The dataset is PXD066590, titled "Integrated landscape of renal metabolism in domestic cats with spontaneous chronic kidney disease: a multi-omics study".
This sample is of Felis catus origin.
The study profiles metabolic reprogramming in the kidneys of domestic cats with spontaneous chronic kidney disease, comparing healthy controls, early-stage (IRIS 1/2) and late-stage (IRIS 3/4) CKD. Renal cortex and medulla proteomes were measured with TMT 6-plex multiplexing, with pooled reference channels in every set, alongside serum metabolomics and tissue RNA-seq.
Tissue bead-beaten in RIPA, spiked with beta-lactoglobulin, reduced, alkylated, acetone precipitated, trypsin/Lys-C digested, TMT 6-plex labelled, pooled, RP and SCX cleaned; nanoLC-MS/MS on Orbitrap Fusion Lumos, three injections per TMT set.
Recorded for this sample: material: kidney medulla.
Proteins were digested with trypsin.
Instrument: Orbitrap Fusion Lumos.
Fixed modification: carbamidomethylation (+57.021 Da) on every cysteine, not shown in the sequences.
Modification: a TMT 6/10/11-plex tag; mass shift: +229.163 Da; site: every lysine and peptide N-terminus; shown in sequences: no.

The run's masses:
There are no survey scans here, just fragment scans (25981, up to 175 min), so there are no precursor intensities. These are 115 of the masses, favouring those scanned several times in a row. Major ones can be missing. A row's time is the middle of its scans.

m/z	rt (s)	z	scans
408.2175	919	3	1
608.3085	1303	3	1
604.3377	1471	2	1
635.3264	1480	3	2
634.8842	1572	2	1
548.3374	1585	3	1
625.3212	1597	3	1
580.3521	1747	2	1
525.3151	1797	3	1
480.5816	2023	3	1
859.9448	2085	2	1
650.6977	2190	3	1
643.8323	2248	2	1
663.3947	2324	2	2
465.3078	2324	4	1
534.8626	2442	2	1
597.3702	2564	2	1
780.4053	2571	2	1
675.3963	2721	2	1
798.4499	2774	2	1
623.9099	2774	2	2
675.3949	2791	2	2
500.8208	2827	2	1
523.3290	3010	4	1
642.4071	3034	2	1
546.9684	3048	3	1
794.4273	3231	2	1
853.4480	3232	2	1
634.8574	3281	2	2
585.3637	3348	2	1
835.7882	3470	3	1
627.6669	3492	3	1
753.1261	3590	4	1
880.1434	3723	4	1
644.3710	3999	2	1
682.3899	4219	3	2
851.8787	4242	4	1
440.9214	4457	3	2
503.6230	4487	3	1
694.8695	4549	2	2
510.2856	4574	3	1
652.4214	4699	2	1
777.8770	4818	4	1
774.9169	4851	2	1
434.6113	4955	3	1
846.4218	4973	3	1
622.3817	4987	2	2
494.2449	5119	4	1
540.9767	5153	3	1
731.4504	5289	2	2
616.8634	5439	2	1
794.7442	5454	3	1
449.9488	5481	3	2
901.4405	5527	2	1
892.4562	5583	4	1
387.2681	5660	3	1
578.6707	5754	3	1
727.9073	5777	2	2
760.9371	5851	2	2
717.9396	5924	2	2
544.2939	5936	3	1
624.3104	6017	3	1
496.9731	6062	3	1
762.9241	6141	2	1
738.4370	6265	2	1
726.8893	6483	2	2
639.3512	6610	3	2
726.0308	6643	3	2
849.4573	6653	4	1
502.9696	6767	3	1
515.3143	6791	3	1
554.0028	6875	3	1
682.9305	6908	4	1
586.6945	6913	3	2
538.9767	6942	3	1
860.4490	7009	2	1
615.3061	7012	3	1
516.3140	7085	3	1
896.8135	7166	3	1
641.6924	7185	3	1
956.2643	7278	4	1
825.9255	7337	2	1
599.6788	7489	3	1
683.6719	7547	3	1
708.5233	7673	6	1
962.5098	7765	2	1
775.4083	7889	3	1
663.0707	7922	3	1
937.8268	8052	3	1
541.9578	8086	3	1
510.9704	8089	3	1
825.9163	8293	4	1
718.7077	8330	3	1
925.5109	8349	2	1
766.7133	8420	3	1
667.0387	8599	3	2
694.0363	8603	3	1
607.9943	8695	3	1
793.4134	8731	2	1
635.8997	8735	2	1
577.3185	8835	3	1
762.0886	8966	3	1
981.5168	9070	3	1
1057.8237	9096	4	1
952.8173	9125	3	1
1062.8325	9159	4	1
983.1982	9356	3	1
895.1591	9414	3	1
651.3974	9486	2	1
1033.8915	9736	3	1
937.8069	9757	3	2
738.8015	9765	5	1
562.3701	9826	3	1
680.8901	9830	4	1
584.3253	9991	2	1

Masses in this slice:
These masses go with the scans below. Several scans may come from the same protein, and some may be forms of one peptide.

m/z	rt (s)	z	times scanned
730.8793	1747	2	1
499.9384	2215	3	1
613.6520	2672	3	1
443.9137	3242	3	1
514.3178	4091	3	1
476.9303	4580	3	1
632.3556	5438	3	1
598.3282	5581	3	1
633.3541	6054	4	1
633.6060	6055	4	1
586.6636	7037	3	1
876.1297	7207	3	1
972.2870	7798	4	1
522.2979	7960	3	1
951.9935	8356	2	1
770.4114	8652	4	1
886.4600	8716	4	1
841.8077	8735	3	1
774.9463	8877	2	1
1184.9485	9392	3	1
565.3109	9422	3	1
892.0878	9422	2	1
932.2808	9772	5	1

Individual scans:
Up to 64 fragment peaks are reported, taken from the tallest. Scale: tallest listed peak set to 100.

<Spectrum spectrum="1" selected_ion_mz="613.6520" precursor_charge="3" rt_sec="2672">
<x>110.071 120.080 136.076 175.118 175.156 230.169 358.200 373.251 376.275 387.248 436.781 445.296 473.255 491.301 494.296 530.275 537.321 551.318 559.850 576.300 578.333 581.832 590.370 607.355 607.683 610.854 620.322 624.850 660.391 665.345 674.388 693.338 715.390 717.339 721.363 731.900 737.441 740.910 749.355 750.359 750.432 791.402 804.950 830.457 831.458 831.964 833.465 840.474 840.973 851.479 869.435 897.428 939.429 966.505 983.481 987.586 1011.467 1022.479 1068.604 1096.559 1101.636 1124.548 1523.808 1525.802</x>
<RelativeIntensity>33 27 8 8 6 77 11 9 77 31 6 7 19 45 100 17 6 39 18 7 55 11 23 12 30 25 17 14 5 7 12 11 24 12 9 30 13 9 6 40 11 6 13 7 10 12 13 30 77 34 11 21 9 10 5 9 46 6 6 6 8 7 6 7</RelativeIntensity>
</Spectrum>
Ions assigned: y1 +K = 376.28, y2 +D = 491.30, y3 +S = 578.33, y4 +H = 715.39, y4^2 = 358.20, b3 +GAN[Deamidated] = 473.26, b4 +G = 530.28, b5 +Y = 693.34, b6 +G = 750.36, b7 +F = 897.43, b8 +N = 1011.47, b9 +L = 1124.55, a5 = 665.35, a7 = 869.44, a8 = 983.48, a9 = 1096.56, immonium H = 110.07, immonium F = 120.08, immonium Y = 136.08, cleaved tag = 230.17
Best candidate: GAN[Deamidated]GYGFNLHSDK, 0.95
Protein: Na(+)/H(+) exchange regulatory cofactor NHE-RF (SLC9A3R1, A0ABI8AF27)

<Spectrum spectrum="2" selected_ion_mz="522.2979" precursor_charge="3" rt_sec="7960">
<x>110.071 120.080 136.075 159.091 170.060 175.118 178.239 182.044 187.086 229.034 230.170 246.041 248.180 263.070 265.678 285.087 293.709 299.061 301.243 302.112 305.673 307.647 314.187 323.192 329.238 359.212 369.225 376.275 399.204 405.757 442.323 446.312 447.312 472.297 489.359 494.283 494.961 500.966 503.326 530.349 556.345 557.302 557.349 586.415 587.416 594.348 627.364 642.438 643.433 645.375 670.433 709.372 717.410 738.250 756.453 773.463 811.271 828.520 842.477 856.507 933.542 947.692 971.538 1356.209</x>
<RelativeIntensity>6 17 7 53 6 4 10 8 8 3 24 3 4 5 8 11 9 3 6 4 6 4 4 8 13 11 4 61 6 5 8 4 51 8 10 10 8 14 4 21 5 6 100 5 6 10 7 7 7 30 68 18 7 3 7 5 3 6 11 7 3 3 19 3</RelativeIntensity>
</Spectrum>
Ions assigned: y1 +K = 376.28, y2 +A = 447.31, y3 +M[Oxidation] = 594.35, y4 +D = 709.37, b1 +V = 329.24, b2 +I = 442.32, b3 +D = 557.35, b4 +L = 670.43, b5 +W = 856.51, b6 +D = 971.54, y3-CH4SO = 530.35, y4-CH4SO = 645.38, a1 = 301.24, a4 = 642.44, a5 = 828.52, precursor-CH4SO^3 = 500.97, int. DM[Oxidation] = 263.07, int. WD = 302.11, immonium W = 159.09, cleaved tag = 230.17
Best candidate: VIDLWDM[Oxidation]AK, 0.99
Protein: LDL receptor related protein associated protein 1 (LRPAP1, A0ABI7ZB08)

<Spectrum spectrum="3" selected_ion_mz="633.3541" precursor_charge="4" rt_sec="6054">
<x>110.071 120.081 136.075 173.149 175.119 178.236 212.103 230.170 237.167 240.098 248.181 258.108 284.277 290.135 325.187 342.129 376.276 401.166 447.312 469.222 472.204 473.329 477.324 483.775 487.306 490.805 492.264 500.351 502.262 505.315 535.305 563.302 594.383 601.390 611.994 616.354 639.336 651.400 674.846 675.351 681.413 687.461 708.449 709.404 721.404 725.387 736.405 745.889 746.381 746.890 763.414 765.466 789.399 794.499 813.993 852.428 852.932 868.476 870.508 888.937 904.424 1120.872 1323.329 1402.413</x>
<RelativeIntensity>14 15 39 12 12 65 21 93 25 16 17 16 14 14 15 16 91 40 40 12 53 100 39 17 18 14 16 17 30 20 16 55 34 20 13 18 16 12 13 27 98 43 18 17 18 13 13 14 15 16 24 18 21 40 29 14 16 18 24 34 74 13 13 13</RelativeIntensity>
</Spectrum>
Ions assigned: y1 +K = 376.28, y2 +T = 477.32, y4 +PL = 687.46, y8^2 = 708.45, y9^2 +N = 765.47, y10^2 +P = 813.99, b2 +FD = 492.26, b3 +A = 563.30, b5 +PE = 789.40, b6 +D = 904.42, a3 = 535.31, int. PNL = 325.19, int. PED = 342.13, int. EKE = 616.35, immonium F = 120.08, cleaved tag = 230.17
Best candidate: FDAPEDPNLEKEPLTK, 0.99
Protein: Succinate dehydrogenase assembly factor 4, mitochondrial (SDHAF4, A0ABI7XTY1)

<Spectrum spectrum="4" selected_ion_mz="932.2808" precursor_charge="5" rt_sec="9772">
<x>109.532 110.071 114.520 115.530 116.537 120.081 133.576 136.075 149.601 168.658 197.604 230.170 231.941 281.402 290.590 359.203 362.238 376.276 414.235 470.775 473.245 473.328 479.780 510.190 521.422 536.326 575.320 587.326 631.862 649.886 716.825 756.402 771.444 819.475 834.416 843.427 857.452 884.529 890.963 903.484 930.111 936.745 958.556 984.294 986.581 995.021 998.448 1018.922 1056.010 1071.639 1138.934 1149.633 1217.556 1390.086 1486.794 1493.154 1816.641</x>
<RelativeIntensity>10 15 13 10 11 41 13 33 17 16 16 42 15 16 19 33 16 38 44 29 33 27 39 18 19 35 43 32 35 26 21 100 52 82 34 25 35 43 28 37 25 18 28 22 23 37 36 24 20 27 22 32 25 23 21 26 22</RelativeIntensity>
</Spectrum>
Ions assigned: y3 +PSR = 359.20, y4 +N = 473.25, y7 +PSV = 756.40, y8 +T = 857.45, y11 +NDM = 1217.56, b6 = 958.56, b6^2 = 479.78, b7 +I = 1071.64, b7^2 = 536.33, b9^2 +LN = 649.89, b15^2 = 995.02, b5-H2O^2 = 414.24, b6-H2O^2 = 470.78, immonium H = 110.07, immonium F = 120.08, immonium Y = 136.08, cleaved tag = 230.17
Best candidate: THLYTLILNPDN[Deamidated]SFEILVDQSVVNSGNLLNDMTPSVNPSR, 0.30; or THLYTLILNPDNSFEILVDQSVVNSGNLLNDMTPSVNPSR as its M+1 isotope, 0.20
A deamidated peptide is hard to tell from a heavier isotope of the unmodified one.
Protein: Calnexin (CANX, A0ABI7ZKC6), if the peptide is right

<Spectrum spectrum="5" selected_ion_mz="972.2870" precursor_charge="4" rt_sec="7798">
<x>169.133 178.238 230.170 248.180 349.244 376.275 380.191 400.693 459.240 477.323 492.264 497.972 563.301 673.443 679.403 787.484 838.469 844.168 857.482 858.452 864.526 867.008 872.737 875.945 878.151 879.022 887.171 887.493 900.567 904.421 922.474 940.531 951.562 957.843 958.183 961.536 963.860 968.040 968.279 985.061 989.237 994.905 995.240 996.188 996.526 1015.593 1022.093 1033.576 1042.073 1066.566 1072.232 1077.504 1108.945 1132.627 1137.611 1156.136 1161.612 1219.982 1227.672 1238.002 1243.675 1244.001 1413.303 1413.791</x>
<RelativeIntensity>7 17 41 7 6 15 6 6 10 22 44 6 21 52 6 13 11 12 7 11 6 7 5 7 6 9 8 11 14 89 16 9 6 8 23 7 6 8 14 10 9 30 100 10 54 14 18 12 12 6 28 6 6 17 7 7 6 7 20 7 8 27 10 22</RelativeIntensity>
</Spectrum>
Relative to scan 3, the neutral mass is about 1355.73 Da heavier. Shared peaks include that scan's b2, b3, b6, y1 and y2.
Ions assigned: y1 +K = 376.28, y2 +T = 477.32, y4 +PV = 673.44, y5 +N = 787.48, y6 +I = 900.57, y7 +D = 1015.59, y9 +PD = 1227.67, y14^2 = 1022.09, y20^3 = 994.91, b2 +FD = 492.26, b3 +A = 563.30, b6 +PED = 904.42, b12^2 = 922.47, b19^3 = 957.84, b20^3 +D = 996.19, a1 = 349.24, int. PNLEKE = 940.53, cleaved tag = 230.17, b19^3 13C = 958.18, y20^3 13C = 995.24
Best candidate: FDAPEDPNLEKEPLTKFPDDINPVTK, 0.90
Protein: Succinate dehydrogenase assembly factor 4, mitochondrial (SDHAF4, A0ABI7XTY1)

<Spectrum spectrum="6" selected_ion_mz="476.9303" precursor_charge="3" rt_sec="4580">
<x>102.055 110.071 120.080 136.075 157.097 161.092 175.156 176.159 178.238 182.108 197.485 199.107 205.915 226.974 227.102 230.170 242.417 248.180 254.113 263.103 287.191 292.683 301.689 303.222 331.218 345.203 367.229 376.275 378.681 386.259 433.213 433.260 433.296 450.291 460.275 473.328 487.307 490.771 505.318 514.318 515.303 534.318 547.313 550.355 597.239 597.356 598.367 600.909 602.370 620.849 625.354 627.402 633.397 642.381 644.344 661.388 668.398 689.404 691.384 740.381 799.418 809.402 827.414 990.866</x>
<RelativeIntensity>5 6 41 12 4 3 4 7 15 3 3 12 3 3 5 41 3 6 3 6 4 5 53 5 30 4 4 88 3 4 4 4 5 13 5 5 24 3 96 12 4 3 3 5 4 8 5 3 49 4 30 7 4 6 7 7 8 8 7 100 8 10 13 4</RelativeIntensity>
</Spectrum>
Ions assigned: y1 +K = 376.28, y2 +E = 505.32, y3 +P = 602.37, y3^2 = 301.69, y4 +S = 689.40, y4^2 = 345.20, b1 +T = 331.22, b3 +FF = 625.35, b4 +D = 740.38, b5 +S = 827.41, y2-H2O = 487.31, y3-H2O^2 = 292.68, b2-H2O = 460.28, b5-H2O = 809.40, a1 = 303.22, a2 = 450.29, a3 = 597.36, a5 = 799.42, int. PE-CO = 199.11, int. PE = 227.10, int. FD = 263.10, immonium E = 102.06, immonium F = 120.08, cleaved tag = 230.17
Best candidate: TFFDSPEK, 0.99
Protein: NADH dehydrogenase [ubiquinone] 1 beta subcomplex subunit 5, mitochondrial (A0ABI7XVY1)

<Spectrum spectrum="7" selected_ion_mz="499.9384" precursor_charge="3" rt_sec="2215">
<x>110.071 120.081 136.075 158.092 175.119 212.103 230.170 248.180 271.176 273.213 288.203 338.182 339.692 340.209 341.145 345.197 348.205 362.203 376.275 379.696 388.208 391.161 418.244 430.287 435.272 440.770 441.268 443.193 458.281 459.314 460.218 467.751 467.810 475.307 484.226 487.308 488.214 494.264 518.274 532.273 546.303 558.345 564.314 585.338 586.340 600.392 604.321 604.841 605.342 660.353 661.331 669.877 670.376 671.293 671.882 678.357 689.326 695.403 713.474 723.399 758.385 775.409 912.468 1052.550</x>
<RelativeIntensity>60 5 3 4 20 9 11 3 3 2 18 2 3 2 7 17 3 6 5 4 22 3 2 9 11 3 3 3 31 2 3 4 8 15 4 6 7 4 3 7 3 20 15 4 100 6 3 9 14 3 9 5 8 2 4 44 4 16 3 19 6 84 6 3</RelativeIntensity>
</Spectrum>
Ions assigned: y1 +R = 175.12, y2 +I = 288.20, y3 +F = 435.27, y4 +E = 564.31, y5 +N = 678.36, y6 +P = 775.41, y6^2 = 388.21, y7 +H = 912.47, b1 +D = 345.20, b2 +L = 458.28, b3 +Q = 586.34, b4 +H = 723.40, b4^2 = 362.20, b6^2 +PN = 467.75, b7^2 +E = 532.27, y1-NH3 = 158.09, y2-NH3 = 271.18, y3-NH3 = 418.24, y4-H2O = 546.30, y5-H2O = 660.35, y5-NH3 = 661.33, y6-NH3 = 758.39, y6-NH3^2 = 379.70, a2 = 430.29, a3 = 558.35, a4 = 695.40, precursor-NH3^3 = 494.26, int. PN = 212.10, int. PNE = 341.15, int. NEF = 391.16, int. PNEF = 488.21, immonium H = 110.07, immonium F = 120.08, cleaved tag = 230.17
Best candidate: DLQHPNEFIR, 0.99
Protein: Coatomer subunit beta (COPB1, A0ABI7YM31)

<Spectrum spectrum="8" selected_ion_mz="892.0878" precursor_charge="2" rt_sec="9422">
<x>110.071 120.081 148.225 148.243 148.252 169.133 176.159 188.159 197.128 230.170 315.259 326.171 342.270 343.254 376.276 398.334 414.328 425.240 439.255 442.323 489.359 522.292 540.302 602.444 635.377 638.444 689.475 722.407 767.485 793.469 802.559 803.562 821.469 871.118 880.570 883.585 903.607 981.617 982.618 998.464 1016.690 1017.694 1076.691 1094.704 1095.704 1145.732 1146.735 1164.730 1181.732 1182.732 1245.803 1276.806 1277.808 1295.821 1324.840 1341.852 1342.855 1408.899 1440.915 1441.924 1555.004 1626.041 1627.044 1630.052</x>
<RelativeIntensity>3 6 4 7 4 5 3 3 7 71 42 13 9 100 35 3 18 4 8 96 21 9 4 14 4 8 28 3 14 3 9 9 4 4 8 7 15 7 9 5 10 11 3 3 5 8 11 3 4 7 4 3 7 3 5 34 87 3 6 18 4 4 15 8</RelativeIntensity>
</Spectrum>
Ions assigned: y1 +K = 376.28, y2 +L = 489.36, y3 +L = 602.44, y4 +S = 689.48, y5 +I = 802.56, y6 +T = 903.61, y7 +I = 1016.69, y8 +E = 1145.73, y10 +PV = 1341.85, y11 +V = 1440.92, b1 +I = 343.25, b2 +V = 442.32, b4 +PV = 638.44, b5 +E = 767.49, b6 +I = 880.57, b7 +T = 981.62, b8 +I = 1094.70, b9 +S = 1181.73, b8-H2O = 1076.69, b10-H2O = 1276.81, a1 = 315.26, a2 = 414.33, int. VP-CO = 169.13, int. VP = 197.13, int. PVE = 326.17, int. VPVE = 425.24, int. PVEI = 439.26, int. PVEIT = 540.30, cleaved tag = 230.17, y5 13C = 803.56, b7 13C = 982.62, y7 13C = 1017.69, y8 13C = 1146.74
Best candidate: IVPVEITISLLK, 0.99
Protein: UMP-CMP kinase (CMPK1, A0ABI7ZKT1)

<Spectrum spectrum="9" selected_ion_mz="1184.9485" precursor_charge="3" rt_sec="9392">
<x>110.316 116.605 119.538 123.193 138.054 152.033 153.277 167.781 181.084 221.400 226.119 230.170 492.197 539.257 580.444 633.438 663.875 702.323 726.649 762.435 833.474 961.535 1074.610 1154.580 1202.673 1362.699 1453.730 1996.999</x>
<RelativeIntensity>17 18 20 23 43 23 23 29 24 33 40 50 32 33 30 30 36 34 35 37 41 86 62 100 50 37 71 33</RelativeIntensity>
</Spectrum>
Ions assigned: y5 = 539.26, y6 +Y = 702.32, y10 = 1154.58, y13 +GEL = 1453.73, b5 = 762.44, b6 +A = 833.47, b7 +Q = 961.54, b8 +L = 1074.61, b9 +Q = 1202.67, b10 +C = 1362.70, int. PQ = 226.12, cleaved tag = 230.17
Best candidate: VTQFGAQLQCVTGPQAALGELPLEIYYGGSR, 0.90
Protein: Sema domain-containing protein (UBA7, A0ABI7ZKW7)

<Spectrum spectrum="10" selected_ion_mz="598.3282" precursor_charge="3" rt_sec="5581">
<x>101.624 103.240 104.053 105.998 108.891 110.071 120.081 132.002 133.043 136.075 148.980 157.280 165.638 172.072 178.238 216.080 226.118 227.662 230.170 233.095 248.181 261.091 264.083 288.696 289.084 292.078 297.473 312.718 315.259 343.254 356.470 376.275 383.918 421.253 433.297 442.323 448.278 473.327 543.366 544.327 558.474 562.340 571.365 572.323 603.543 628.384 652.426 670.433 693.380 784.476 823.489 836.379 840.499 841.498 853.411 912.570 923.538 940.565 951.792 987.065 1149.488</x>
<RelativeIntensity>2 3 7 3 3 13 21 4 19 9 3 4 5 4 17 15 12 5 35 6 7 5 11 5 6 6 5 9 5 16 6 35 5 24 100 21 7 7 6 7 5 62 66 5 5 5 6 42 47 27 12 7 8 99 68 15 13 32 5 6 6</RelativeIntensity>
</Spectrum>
Ions assigned: y1 +K = 376.28, y2 +G = 433.30, y3 +E = 562.34, y4 +M = 693.38, y5 +C = 853.41, b1 +I = 343.25, b2 +V = 442.32, b3 +E = 571.37, b4 +V = 670.43, b5 +N = 784.48, b6 +G = 841.50, b7 +V = 940.57, y3-H2O = 544.33, y5-NH3 = 836.38, b4-H2O = 652.43, b6-H2O = 823.49, b7-NH3 = 923.54, a1 = 315.26, a3 = 543.37, a7 = 912.57, int. NG = 172.07, int. ME-CO = 233.10, int. ME = 261.09, int. CM-CO = 264.08, int. CM = 292.08, immonium M = 104.05, immonium C(cam) = 133.04, cleaved tag = 230.17
Best candidate: IVEVNGVCMEGK, 0.99
Protein: Na(+)/H(+) exchange regulatory cofactor NHE-RF (SLC9A3R1, A0ABI8AF27)

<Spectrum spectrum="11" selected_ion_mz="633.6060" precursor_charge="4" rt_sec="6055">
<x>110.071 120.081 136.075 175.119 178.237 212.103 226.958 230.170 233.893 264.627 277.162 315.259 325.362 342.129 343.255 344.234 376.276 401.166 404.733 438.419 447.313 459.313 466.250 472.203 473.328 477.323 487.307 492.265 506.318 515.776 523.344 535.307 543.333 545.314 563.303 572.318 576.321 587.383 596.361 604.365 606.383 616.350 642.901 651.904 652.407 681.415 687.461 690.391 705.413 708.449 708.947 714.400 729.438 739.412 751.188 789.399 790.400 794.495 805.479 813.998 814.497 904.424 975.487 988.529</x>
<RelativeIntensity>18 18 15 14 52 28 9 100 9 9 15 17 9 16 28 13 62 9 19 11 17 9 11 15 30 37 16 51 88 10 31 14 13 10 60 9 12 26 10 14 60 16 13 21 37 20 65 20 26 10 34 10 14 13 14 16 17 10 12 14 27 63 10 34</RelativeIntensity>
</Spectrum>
Ions assigned: y1 +K = 376.28, y2 +T = 477.32, y4 +PL = 687.46, y4^2 = 344.23, y6^2 +KE = 587.38, y7^2 +E = 651.90, y8^2 +L = 708.45, y10^2 +PN = 814.00, b2 +FD = 492.27, b3 +A = 563.30, b5 +PE = 789.40, b6 +D = 904.42, y2-H2O = 459.31, y7-H2O^2 = 642.90, y10-NH3^2 = 805.48, a3 = 535.31, int. PED = 342.13, int. EKE = 616.35, int. LEKE = 729.44, immonium F = 120.08, cleaved tag = 230.17, y7^2 13C = 652.41, y8^2 13C = 708.95, b5 13C = 790.40, y10^2 13C = 814.50
Best candidate: FDAPEDPNLEKEPLTK as its M+1 isotope, 0.99
Protein: Succinate dehydrogenase assembly factor 4, mitochondrial (SDHAF4, A0ABI7XTY1)

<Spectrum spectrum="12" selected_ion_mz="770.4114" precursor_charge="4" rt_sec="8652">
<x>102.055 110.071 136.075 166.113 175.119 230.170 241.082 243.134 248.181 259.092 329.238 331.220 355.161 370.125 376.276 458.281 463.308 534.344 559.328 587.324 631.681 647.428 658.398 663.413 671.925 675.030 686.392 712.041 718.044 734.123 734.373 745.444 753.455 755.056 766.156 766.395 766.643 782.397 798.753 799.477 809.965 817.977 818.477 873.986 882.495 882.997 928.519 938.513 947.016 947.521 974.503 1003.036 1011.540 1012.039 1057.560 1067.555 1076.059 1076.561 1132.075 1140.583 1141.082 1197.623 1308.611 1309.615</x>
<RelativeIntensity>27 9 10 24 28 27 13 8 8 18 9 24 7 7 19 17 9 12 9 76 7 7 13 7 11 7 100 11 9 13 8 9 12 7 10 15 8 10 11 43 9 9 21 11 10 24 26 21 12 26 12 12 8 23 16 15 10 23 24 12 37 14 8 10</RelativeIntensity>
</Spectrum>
Ions assigned: y1 +R = 175.12, y2 +R = 331.22, y2^2 = 166.11, y4 +LD = 559.33, y5 +V = 658.40, y9^2 = 671.93, y10^2 +Y = 753.46, y11^2 +E = 817.98, y12^2 +E = 882.50, y13^2 +E = 947.02, y13^3 = 631.68, y14^2 +E = 1011.54, y15^2 +E = 1076.06, y16^2 +E = 1140.58, b1 +V = 329.24, b2 +E = 458.28, b3 +E = 587.32, b4 +V = 686.39, b5 +L = 799.48, b6 +E = 928.52, b7 +E = 1057.56, y9-NH3^2 = 663.41, y12-NH3^2 = 873.99, y15-NH3^2 = 1067.56, y16-NH3^2 = 1132.08, precursor-NH3^4 = 766.16, int. EE-H2O = 241.08, int. LE = 243.13, int. EE = 259.09, immonium E = 102.06, immonium Y = 136.08, cleaved tag = 230.17, y13^2 13C = 947.52, y15^2 13C = 1076.56
Best candidate: VEEVLEEEEEEYVVEKVLDRR, 0.99
Protein: Chromobox 1 (CBX1, A0ABI8AHK1)

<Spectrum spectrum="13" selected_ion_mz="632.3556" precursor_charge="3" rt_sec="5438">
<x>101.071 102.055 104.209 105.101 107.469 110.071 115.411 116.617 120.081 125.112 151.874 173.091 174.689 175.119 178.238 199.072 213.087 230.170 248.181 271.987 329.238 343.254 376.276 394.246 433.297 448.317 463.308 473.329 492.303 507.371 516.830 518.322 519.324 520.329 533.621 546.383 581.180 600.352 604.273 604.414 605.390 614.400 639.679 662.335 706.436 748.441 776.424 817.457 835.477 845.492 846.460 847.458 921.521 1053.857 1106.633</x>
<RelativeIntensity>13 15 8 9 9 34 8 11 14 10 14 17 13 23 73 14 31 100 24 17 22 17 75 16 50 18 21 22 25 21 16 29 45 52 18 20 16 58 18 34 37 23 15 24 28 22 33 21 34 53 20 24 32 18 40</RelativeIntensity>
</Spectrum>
Ions assigned: y1 +K = 376.28, y2 +G = 433.30, y3 +S = 520.33, y5 +DL = 748.44, y6 +P = 845.49, b1 +V = 329.24, b2 +Y = 492.30, b3 +I = 605.39, b4 +T = 706.44, b5 +E = 835.48, immonium Q = 101.07, immonium E = 102.06, cleaved tag = 230.17
Best candidate: VYITESQPDLSGK, 0.99
Protein: Translation initiation factor eIF2B subunit alpha (A0ABI7ZM17)

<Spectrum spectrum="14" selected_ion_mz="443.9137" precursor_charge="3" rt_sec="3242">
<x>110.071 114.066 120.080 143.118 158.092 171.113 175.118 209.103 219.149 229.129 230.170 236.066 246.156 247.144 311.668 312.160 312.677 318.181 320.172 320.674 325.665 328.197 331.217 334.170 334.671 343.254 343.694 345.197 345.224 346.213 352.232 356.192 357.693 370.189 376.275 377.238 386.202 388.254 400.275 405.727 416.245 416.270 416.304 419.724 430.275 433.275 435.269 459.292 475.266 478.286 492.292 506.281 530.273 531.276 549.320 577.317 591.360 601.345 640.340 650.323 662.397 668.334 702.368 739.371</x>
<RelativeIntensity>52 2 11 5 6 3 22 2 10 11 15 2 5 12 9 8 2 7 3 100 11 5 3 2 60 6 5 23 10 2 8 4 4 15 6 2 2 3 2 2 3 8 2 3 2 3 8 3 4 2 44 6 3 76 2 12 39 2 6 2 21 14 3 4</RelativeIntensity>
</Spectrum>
Ions assigned: y1 +R = 175.12, y2 +A = 246.16, y3 +V = 345.22, y4 +F = 492.29, y5 +V = 591.36, y6 +A = 662.40, b1 +W = 416.25, b2 +D = 531.28, b3 +H = 668.33, b3^2 = 334.67, b4 +A = 739.37, b4^2 = 370.19, b5^2 +V = 419.72, y1-NH3 = 158.09, y2-NH3 = 229.13, y3-NH3 = 328.20, y4-NH3 = 475.27, b3-H2O = 650.32, b3-H2O^2 = 325.67, a1 = 388.25, a3 = 640.34, int. AV-CO = 143.12, int. AV = 171.11, int. HA = 209.10, int. VF-CO = 219.15, int. VF = 247.14, int. AVF = 318.18, int. VFV = 346.21, immonium H = 110.07, immonium F = 120.08, cleaved tag = 230.17
Best candidate: WDHAVFVAR, 0.99
Protein: Aspartate dehydrogenase domain-containing protein (A0ABI8AKY7)

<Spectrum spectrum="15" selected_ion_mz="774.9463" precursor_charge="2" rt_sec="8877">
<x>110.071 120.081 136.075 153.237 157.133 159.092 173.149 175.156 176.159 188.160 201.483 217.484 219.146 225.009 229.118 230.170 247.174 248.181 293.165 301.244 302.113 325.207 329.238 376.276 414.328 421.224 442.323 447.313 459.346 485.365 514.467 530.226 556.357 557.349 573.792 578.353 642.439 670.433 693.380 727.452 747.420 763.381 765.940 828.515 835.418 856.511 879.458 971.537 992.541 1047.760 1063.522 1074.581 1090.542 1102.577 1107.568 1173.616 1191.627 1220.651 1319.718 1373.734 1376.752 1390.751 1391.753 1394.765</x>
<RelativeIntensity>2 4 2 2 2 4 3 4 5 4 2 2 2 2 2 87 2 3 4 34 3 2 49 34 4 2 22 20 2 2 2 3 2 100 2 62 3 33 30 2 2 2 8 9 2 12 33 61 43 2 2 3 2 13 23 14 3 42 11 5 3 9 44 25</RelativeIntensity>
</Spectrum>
Relative to scan 2, this peptide measures about 15.99 Da lighter. Shared peaks include that scan's b1, b2, b3, b4, b5, b6, y1 and y2. Shifted by that mass: that scan's y3 to 578.35, y4 to 693.38.
Ions assigned: y1 +K = 376.28, y2 +A = 447.31, y3 +M = 578.35, y4 +D = 693.38, y5 +W = 879.46, y6 +L = 992.54, y7 +D = 1107.57, y8 +I = 1220.65, b1 +V = 329.24, b2 +I = 442.32, b3 +D = 557.35, b4 +L = 670.43, b5 +W = 856.51, b6 +D = 971.54, b7 +M = 1102.58, b8 +A = 1173.62, y7-NH3 = 1090.54, a1 = 301.24, a2 = 414.33, a4 = 642.44, a5 = 828.52, a7 = 1074.58, precursor-H2O^2 = 765.94, int. ID = 229.12, int. WD = 302.11, int. DLWD = 530.23, immonium W = 159.09, cleaved tag = 230.17
Best candidate: VIDLWDMAK, 0.99
Protein: LDL receptor related protein associated protein 1 (LRPAP1, A0ABI7ZB08)

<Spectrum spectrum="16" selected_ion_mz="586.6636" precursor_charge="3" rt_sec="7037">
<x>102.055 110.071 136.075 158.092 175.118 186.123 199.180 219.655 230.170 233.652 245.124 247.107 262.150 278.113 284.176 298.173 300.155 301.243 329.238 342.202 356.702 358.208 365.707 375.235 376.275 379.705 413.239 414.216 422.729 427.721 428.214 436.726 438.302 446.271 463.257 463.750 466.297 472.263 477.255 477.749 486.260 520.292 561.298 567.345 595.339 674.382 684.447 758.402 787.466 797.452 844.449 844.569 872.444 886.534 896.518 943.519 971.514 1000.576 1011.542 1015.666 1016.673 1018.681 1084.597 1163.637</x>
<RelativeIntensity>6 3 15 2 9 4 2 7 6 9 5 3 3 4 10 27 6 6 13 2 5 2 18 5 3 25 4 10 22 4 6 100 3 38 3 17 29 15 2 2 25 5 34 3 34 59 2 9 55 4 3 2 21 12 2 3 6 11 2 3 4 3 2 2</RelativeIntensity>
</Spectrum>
Ions assigned: y1 +R = 175.12, y2 +S = 262.15, y3 +L = 375.24, y4 +A = 446.27, y5 +D = 561.30, y6 +L = 674.38, y7 +L = 787.47, y8 +V = 886.53, y9 +N = 1000.58, y10 +Y = 1163.64, b1 +V = 329.24, b2 +H = 466.30, b2^2 = 233.65, b3 +E = 595.34, b3^2 = 298.17, b4 +Y = 758.40, b4^2 = 379.71, b5 +N = 872.44, b5^2 = 436.73, b6 +V = 971.51, b6^2 = 486.26, b7 +L = 1084.60, y1-NH3 = 158.09, y2-NH3 = 245.12, y3-NH3 = 358.21, b5-H2O^2 = 427.72, b5-NH3^2 = 428.21, b6-H2O^2 = 477.26, b6-NH3^2 = 477.75, a1 = 301.24, a2 = 438.30, a3 = 567.35, a5 = 844.45, a6 = 943.52, int. YN = 278.11, int. LDA = 300.16, int. LLD = 342.20, int. LLDA = 413.24, immonium E = 102.06, immonium H = 110.07, immonium Y = 136.08, cleaved tag = 230.17
Best candidate: VHEYNVLLDALSR, 0.99
Protein: LDL receptor related protein associated protein 1 (LRPAP1, A0ABI7ZB08)

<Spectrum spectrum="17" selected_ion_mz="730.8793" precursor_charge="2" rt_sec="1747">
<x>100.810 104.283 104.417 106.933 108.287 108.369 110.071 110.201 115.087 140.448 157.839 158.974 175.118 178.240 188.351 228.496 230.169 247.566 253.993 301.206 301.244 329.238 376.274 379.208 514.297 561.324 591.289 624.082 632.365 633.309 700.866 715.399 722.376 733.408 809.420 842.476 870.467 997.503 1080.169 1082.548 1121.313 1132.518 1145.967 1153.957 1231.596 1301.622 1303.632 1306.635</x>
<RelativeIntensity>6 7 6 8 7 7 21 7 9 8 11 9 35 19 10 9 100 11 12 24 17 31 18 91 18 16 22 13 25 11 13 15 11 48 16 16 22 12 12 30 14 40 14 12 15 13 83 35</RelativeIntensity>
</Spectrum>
Ions assigned: y1 +R = 175.12, y3 +GF = 379.21, y5 +PD = 591.29, y10 = 1132.52, b1 +V = 329.24, b3 +TM = 561.32, b4 +A = 632.37, b5 +T = 733.41, b6 +H = 870.47, b8 +PD = 1082.55, b5-H2O = 715.40, a1 = 301.24, a6 = 842.48, immonium H = 110.07, cleaved tag = 230.17
Best candidate: VTMATHPDGFR, 0.99
Protein: Aspartate dehydrogenase domain-containing protein (A0ABI8AKY7)

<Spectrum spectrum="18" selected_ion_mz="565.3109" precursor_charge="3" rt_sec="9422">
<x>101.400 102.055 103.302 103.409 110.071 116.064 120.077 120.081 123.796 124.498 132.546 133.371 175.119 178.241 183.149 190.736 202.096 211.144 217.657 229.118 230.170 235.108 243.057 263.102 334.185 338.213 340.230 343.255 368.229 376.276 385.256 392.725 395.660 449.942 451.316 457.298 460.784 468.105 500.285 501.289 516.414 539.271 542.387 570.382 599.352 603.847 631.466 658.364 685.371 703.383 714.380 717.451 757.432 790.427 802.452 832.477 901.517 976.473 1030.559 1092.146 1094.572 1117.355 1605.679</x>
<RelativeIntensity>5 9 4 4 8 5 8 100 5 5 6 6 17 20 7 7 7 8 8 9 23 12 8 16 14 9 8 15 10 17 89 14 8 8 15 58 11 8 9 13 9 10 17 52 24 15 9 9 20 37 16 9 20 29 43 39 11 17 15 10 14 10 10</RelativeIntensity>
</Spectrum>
Ions assigned: y1 +R = 175.12, y3 +PL = 385.26, y4 +D = 500.29, y5 +V = 599.35, y6 +D = 714.38, y8 +DF = 976.47, b1 +L = 343.26, b2 +N = 457.30, b3 +I = 570.38, b4 +F = 717.45, b5 +D = 832.48, b7 +FD = 1094.57, y3-NH3 = 368.23, a3 = 542.39, int. PL-CO = 183.15, int. PL = 211.14, int. FD-CO = 235.11, int. FD = 263.10, immonium F = 120.08, cleaved tag = 230.17, y4 13C = 501.29
Best candidate: LNIFDFDVDPLR as its M+1 isotope, 0.99
Protein: Solute carrier family 5 member 12 (SLC5A12, A0ABI7XJU8)

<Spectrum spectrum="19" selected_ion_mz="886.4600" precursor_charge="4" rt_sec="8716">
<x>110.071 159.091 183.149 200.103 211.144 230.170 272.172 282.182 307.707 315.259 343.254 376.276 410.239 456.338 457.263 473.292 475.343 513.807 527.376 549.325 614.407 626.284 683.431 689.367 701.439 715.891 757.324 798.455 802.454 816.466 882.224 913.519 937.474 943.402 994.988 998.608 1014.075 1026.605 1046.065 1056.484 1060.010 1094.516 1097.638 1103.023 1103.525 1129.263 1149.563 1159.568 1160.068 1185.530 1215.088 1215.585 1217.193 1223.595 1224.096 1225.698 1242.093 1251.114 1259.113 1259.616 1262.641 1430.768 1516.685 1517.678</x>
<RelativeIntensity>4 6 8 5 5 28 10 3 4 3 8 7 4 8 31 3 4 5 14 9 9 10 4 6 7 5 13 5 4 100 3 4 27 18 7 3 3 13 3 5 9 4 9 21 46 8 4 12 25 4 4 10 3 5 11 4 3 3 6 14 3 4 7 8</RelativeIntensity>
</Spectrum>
Ions assigned: y2 +PR = 272.17, y5 +GCH = 626.28, y6 +M = 757.32, y7 +W = 943.40, y8 +L = 1056.48, y9 +E = 1185.53, y12 +PYA = 1516.69, y13^2 +K = 937.47, y14^2 +D = 994.99, y16^2 +SE = 1103.02, y17^2 +I = 1159.57, y18^2 +Q = 1223.60, y19^2 +A = 1259.11, b1 +L = 343.25, b2 +L = 456.34, b3 +A = 527.38, b4 +S = 614.41, b5 +S = 701.44, b6 +D = 816.47, b7 +P = 913.52, b8 +L = 1026.61, b9 +A = 1097.64, b10 +Q = 1225.70, b15^2 = 1014.08, y16-NH3^2 = 1094.52, y18-NH3^2 = 1215.09, b5-H2O = 683.43, b6-H2O = 798.46, a1 = 315.26, a8 = 998.61, int. PL-CO = 183.15, int. AQ = 200.10, int. PL = 211.14, int. PLA = 282.18, int. PLAQ = 410.24, int. DK = 473.29, int. SEDK = 689.37, immonium H = 110.07, immonium W = 159.09, cleaved tag = 230.17, y16^2 13C = 1103.53, y17^2 13C = 1160.07, y18-NH3^2 13C = 1215.59, y18^2 13C = 1224.10, y19^2 13C = 1259.62, y12 13C = 1517.68
Best candidate: LLASSDPLAQISEDKPYAELWMGCHPR, 0.99
Protein: Mannose-6-phosphate isomerase (MPI, A0ABI8A0S1)

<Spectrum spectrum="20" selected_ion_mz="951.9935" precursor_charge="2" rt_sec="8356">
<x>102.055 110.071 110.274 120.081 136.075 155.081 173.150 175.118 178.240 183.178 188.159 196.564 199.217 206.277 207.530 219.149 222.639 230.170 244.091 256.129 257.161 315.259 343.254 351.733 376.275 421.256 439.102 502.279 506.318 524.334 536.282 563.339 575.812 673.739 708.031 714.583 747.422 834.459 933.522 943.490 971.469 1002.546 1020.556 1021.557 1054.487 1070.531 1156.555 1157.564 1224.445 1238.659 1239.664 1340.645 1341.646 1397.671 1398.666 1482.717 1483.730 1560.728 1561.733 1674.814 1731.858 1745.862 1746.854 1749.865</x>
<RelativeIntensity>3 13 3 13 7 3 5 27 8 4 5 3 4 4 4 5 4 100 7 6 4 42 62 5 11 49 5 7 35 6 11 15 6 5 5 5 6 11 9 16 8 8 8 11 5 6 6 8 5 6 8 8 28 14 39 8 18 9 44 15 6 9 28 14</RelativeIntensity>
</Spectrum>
Ions assigned: y1 +R = 175.12, y3 +FV = 421.26, y4 +D = 536.28, y10 = 1156.56, y12 +PS = 1340.65, y13 +G = 1397.67, y14 +Y = 1560.73, b1 +L = 343.25, b2 +Y = 506.32, b3 +G = 563.34, b5 +PS = 747.42, b6 +S = 834.46, b7 +V = 933.52, b8 +S = 1020.56, b10 +FA = 1238.66, b12 +ED = 1482.72, y2-NH3 = 257.16, b8-H2O = 1002.55, a1 = 315.26, int. GP = 155.08, immonium E = 102.06, immonium F = 120.08, immonium Y = 136.08, cleaved tag = 230.17, b10 13C = 1239.66
Best candidate: LYGPSSVSFAEDFVR, 0.99
Protein: Serpin H1 (SERPINH1, A0ABI7YBK5)

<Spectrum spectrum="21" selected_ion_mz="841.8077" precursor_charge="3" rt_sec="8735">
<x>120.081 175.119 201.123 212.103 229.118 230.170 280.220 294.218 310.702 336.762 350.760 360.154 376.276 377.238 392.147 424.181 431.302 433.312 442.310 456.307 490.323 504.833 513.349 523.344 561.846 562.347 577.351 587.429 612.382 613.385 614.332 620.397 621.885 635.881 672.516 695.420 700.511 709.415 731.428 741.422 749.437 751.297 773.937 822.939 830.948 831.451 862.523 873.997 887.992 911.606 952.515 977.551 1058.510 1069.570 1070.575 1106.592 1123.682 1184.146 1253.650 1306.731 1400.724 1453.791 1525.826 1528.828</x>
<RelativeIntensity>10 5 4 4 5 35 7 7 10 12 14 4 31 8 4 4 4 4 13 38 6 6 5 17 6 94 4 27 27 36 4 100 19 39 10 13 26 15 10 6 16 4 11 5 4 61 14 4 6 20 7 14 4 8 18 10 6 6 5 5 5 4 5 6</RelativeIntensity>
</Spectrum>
Ions assigned: y1 +K = 376.28, y2 +F = 523.34, y3 +P = 620.40, y3^2 = 310.70, y4 +E = 749.44, y5 +L = 862.52, y6 +D = 977.55, y7 +E = 1106.59, y8 +F = 1253.65, y9 +F = 1400.72, b1 +K = 587.43, b1^2 = 294.22, b2 +I = 700.51, b2^2 = 350.76, b4 +PN = 911.61, b4^2 = 456.31, b5^2 +P = 504.83, b6 +D = 1123.68, b6^2 = 562.35, b7^2 +F = 635.88, b8^2 +F = 709.42, b9^2 +E = 773.94, b10^2 +D = 831.45, b11^2 +L = 887.99, b12^2 +E = 952.52, y4-H2O = 731.43, b10-NH3^2 = 822.94, a2 = 672.52, int. DL-CO = 201.12, int. PN = 212.10, int. DL = 229.12, int. PDF = 360.15, int. FED = 392.15, int. PNPD = 424.18, int. PDFFED = 751.30, immonium F = 120.08, cleaved tag = 230.17
Best candidate: KIPNPDFFEDLEPFK, 0.99
Protein: Calnexin (CANX, A0ABI7ZKC6)

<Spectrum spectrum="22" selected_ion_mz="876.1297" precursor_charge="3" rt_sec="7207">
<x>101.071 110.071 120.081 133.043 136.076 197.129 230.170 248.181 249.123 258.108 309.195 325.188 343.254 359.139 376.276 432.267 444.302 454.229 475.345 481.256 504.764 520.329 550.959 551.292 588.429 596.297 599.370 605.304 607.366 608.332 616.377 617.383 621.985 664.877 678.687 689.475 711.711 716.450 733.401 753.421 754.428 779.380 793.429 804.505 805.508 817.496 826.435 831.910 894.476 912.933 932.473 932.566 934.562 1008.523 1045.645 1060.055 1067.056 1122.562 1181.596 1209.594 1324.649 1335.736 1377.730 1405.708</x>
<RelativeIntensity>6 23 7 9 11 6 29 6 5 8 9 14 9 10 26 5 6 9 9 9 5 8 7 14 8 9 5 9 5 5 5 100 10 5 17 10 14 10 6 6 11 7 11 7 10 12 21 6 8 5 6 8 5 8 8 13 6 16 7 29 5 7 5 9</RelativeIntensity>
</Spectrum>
Ions assigned: y1 +K = 376.28, y3 +GS = 520.33, y4 +P = 617.38, y4^2 = 309.20, y5 +V = 716.45, y6 +T = 817.50, b1 +I = 343.25, b2 +T = 444.30, b3 +Y = 607.37, b5 +GE = 793.43, b6 +T = 894.48, b8 +GG = 1008.52, b9 +N = 1122.56, b10 +S = 1209.59, b12 +PV = 1405.71, y4-H2O = 599.37, a10 = 1181.60, a12 = 1377.73, int. PV = 197.13, int. FT = 249.12, int. QE = 258.11, int. PVQ = 325.19, int. PVQE = 454.23, immonium Q = 101.07, immonium F = 120.08, immonium Y = 136.08, cleaved tag = 230.17
Best candidate: ITYGETGGNSPVQEFTVPGSK, 0.99
Protein: Fibronectin (FN1, A0ABI7ZUC0)

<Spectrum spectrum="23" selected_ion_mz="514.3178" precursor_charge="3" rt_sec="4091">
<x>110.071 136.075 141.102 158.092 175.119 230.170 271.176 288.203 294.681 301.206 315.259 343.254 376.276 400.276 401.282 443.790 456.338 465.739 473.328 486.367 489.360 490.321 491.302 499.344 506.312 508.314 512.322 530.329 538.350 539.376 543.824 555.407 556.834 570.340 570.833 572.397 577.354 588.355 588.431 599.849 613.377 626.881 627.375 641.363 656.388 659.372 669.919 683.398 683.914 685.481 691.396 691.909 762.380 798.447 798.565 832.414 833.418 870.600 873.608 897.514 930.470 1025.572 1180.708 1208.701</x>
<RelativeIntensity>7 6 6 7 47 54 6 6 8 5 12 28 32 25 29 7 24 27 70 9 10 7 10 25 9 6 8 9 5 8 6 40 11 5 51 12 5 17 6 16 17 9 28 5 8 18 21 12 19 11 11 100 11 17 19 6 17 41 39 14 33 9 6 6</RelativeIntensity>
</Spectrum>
Ions assigned: y1 +R = 175.12, y2 +L = 288.20, y4 +EL = 530.33, y5 +E = 659.37, y10^2 = 599.85, b1 +L = 343.25, b2 +G = 400.28, b3 +V = 499.34, b7^2 = 506.31, b8^2 +E = 570.83, b9^2 +L = 627.38, b10^2 +L = 683.91, y1-NH3 = 158.09, y2-NH3 = 271.18, y4-H2O = 512.32, y5-H2O = 641.36, y6-NH3 = 798.45, y7-NH3 = 897.51, y8-NH3 = 1025.57, a1 = 315.26, precursor-H2O^3 = 508.31, cleaved tag = 230.17
Best candidate: LGVQVREELLR, 0.99
Protein: Na(+)/H(+) exchange regulatory cofactor NHE-RF (SLC9A3R1, A0ABI8AF27)

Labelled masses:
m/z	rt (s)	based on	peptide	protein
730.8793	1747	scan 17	VTMATHPDGFR	Aspartate dehydrogenase domain-containing protein (A0ABI8AKY7)
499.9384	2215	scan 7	DLQHPNEFIR	COPB1
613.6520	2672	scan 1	GAN[Deamidated]GYGFNLHSDK	SLC9A3R1
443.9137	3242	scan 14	WDHAVFVAR	Aspartate dehydrogenase domain-containing protein (A0ABI8AKY7)
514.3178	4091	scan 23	LGVQVREELLR	SLC9A3R1
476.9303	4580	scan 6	TFFDSPEK	NADH dehydrogenase [ubiquinone] 1 beta subcomplex subunit 5, mitochondrial (A0ABI7XVY1)
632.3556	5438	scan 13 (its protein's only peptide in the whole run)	VYITESQPDLSGK	Translation initiation factor eIF2B subunit alpha (A0ABI7ZM17) (rests on one peptide)
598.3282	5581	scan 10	IVEVNGVCMEGK	SLC9A3R1
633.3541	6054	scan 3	FDAPEDPNLEKEPLTK	SDHAF4
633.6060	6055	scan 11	FDAPEDPNLEKEPLTK as its M+1 isotope	SDHAF4
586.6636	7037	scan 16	VHEYNVLLDALSR	LRPAP1
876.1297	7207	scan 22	ITYGETGGNSPVQEFTVPGSK	FN1
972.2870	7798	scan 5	FDAPEDPNLEKEPLTKFPDDINPVTK	SDHAF4
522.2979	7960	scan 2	VIDLWDM[Oxidation]AK	LRPAP1
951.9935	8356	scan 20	LYGPSSVSFAEDFVR	SERPINH1
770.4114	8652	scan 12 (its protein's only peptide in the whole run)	VEEVLEEEEEEYVVEKVLDRR	CBX1 (rests on one peptide)
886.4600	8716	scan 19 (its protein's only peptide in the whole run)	LLASSDPLAQISEDKPYAELWMGCHPR	MPI (rests on one peptide)
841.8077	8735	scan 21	KIPNPDFFEDLEPFK	CANX
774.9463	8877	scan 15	VIDLWDMAK	LRPAP1
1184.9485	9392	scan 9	VTQFGAQLQCVTGPQAALGELPLEIYYGGSR	UBA7
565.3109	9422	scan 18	LNIFDFDVDPLR as its M+1 isotope	SLC5A12
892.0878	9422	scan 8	IVPVEITISLLK	CMPK1
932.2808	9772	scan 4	THLYTLILNPDN[Deamidated]SFEILVDQSVVNSGNLLNDMTPSVNPSR (only a guess)	CANX, if the peptide is right

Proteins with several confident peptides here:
- Scans 1, 10 and 23: 3 peptides of Na(+)/H(+) exchange regulatory cofactor NHE-RF (SLC9A3R1, A0ABI8AF27). These scans cover residues 102-112, 167-179 and 206-217 of its 366 residues.
- Scans 2, 15 and 16: 2 peptides of LDL receptor related protein associated protein 1 (LRPAP1, A0ABI7ZB08). These scans cover residues 338-350 and 413-421 of its 513 residues.
- Scans 3, 5 and 11: 2 peptides of Succinate dehydrogenase assembly factor 4, mitochondrial (SDHAF4, A0ABI7XTY1). These scans cover residues 57-82 of its 126 residues.
- Scans 14 and 17: 2 peptides of Aspartate dehydrogenase domain-containing protein (A0ABI8AKY7). These scans cover residues 128-136 and 159-169 of its 294 residues.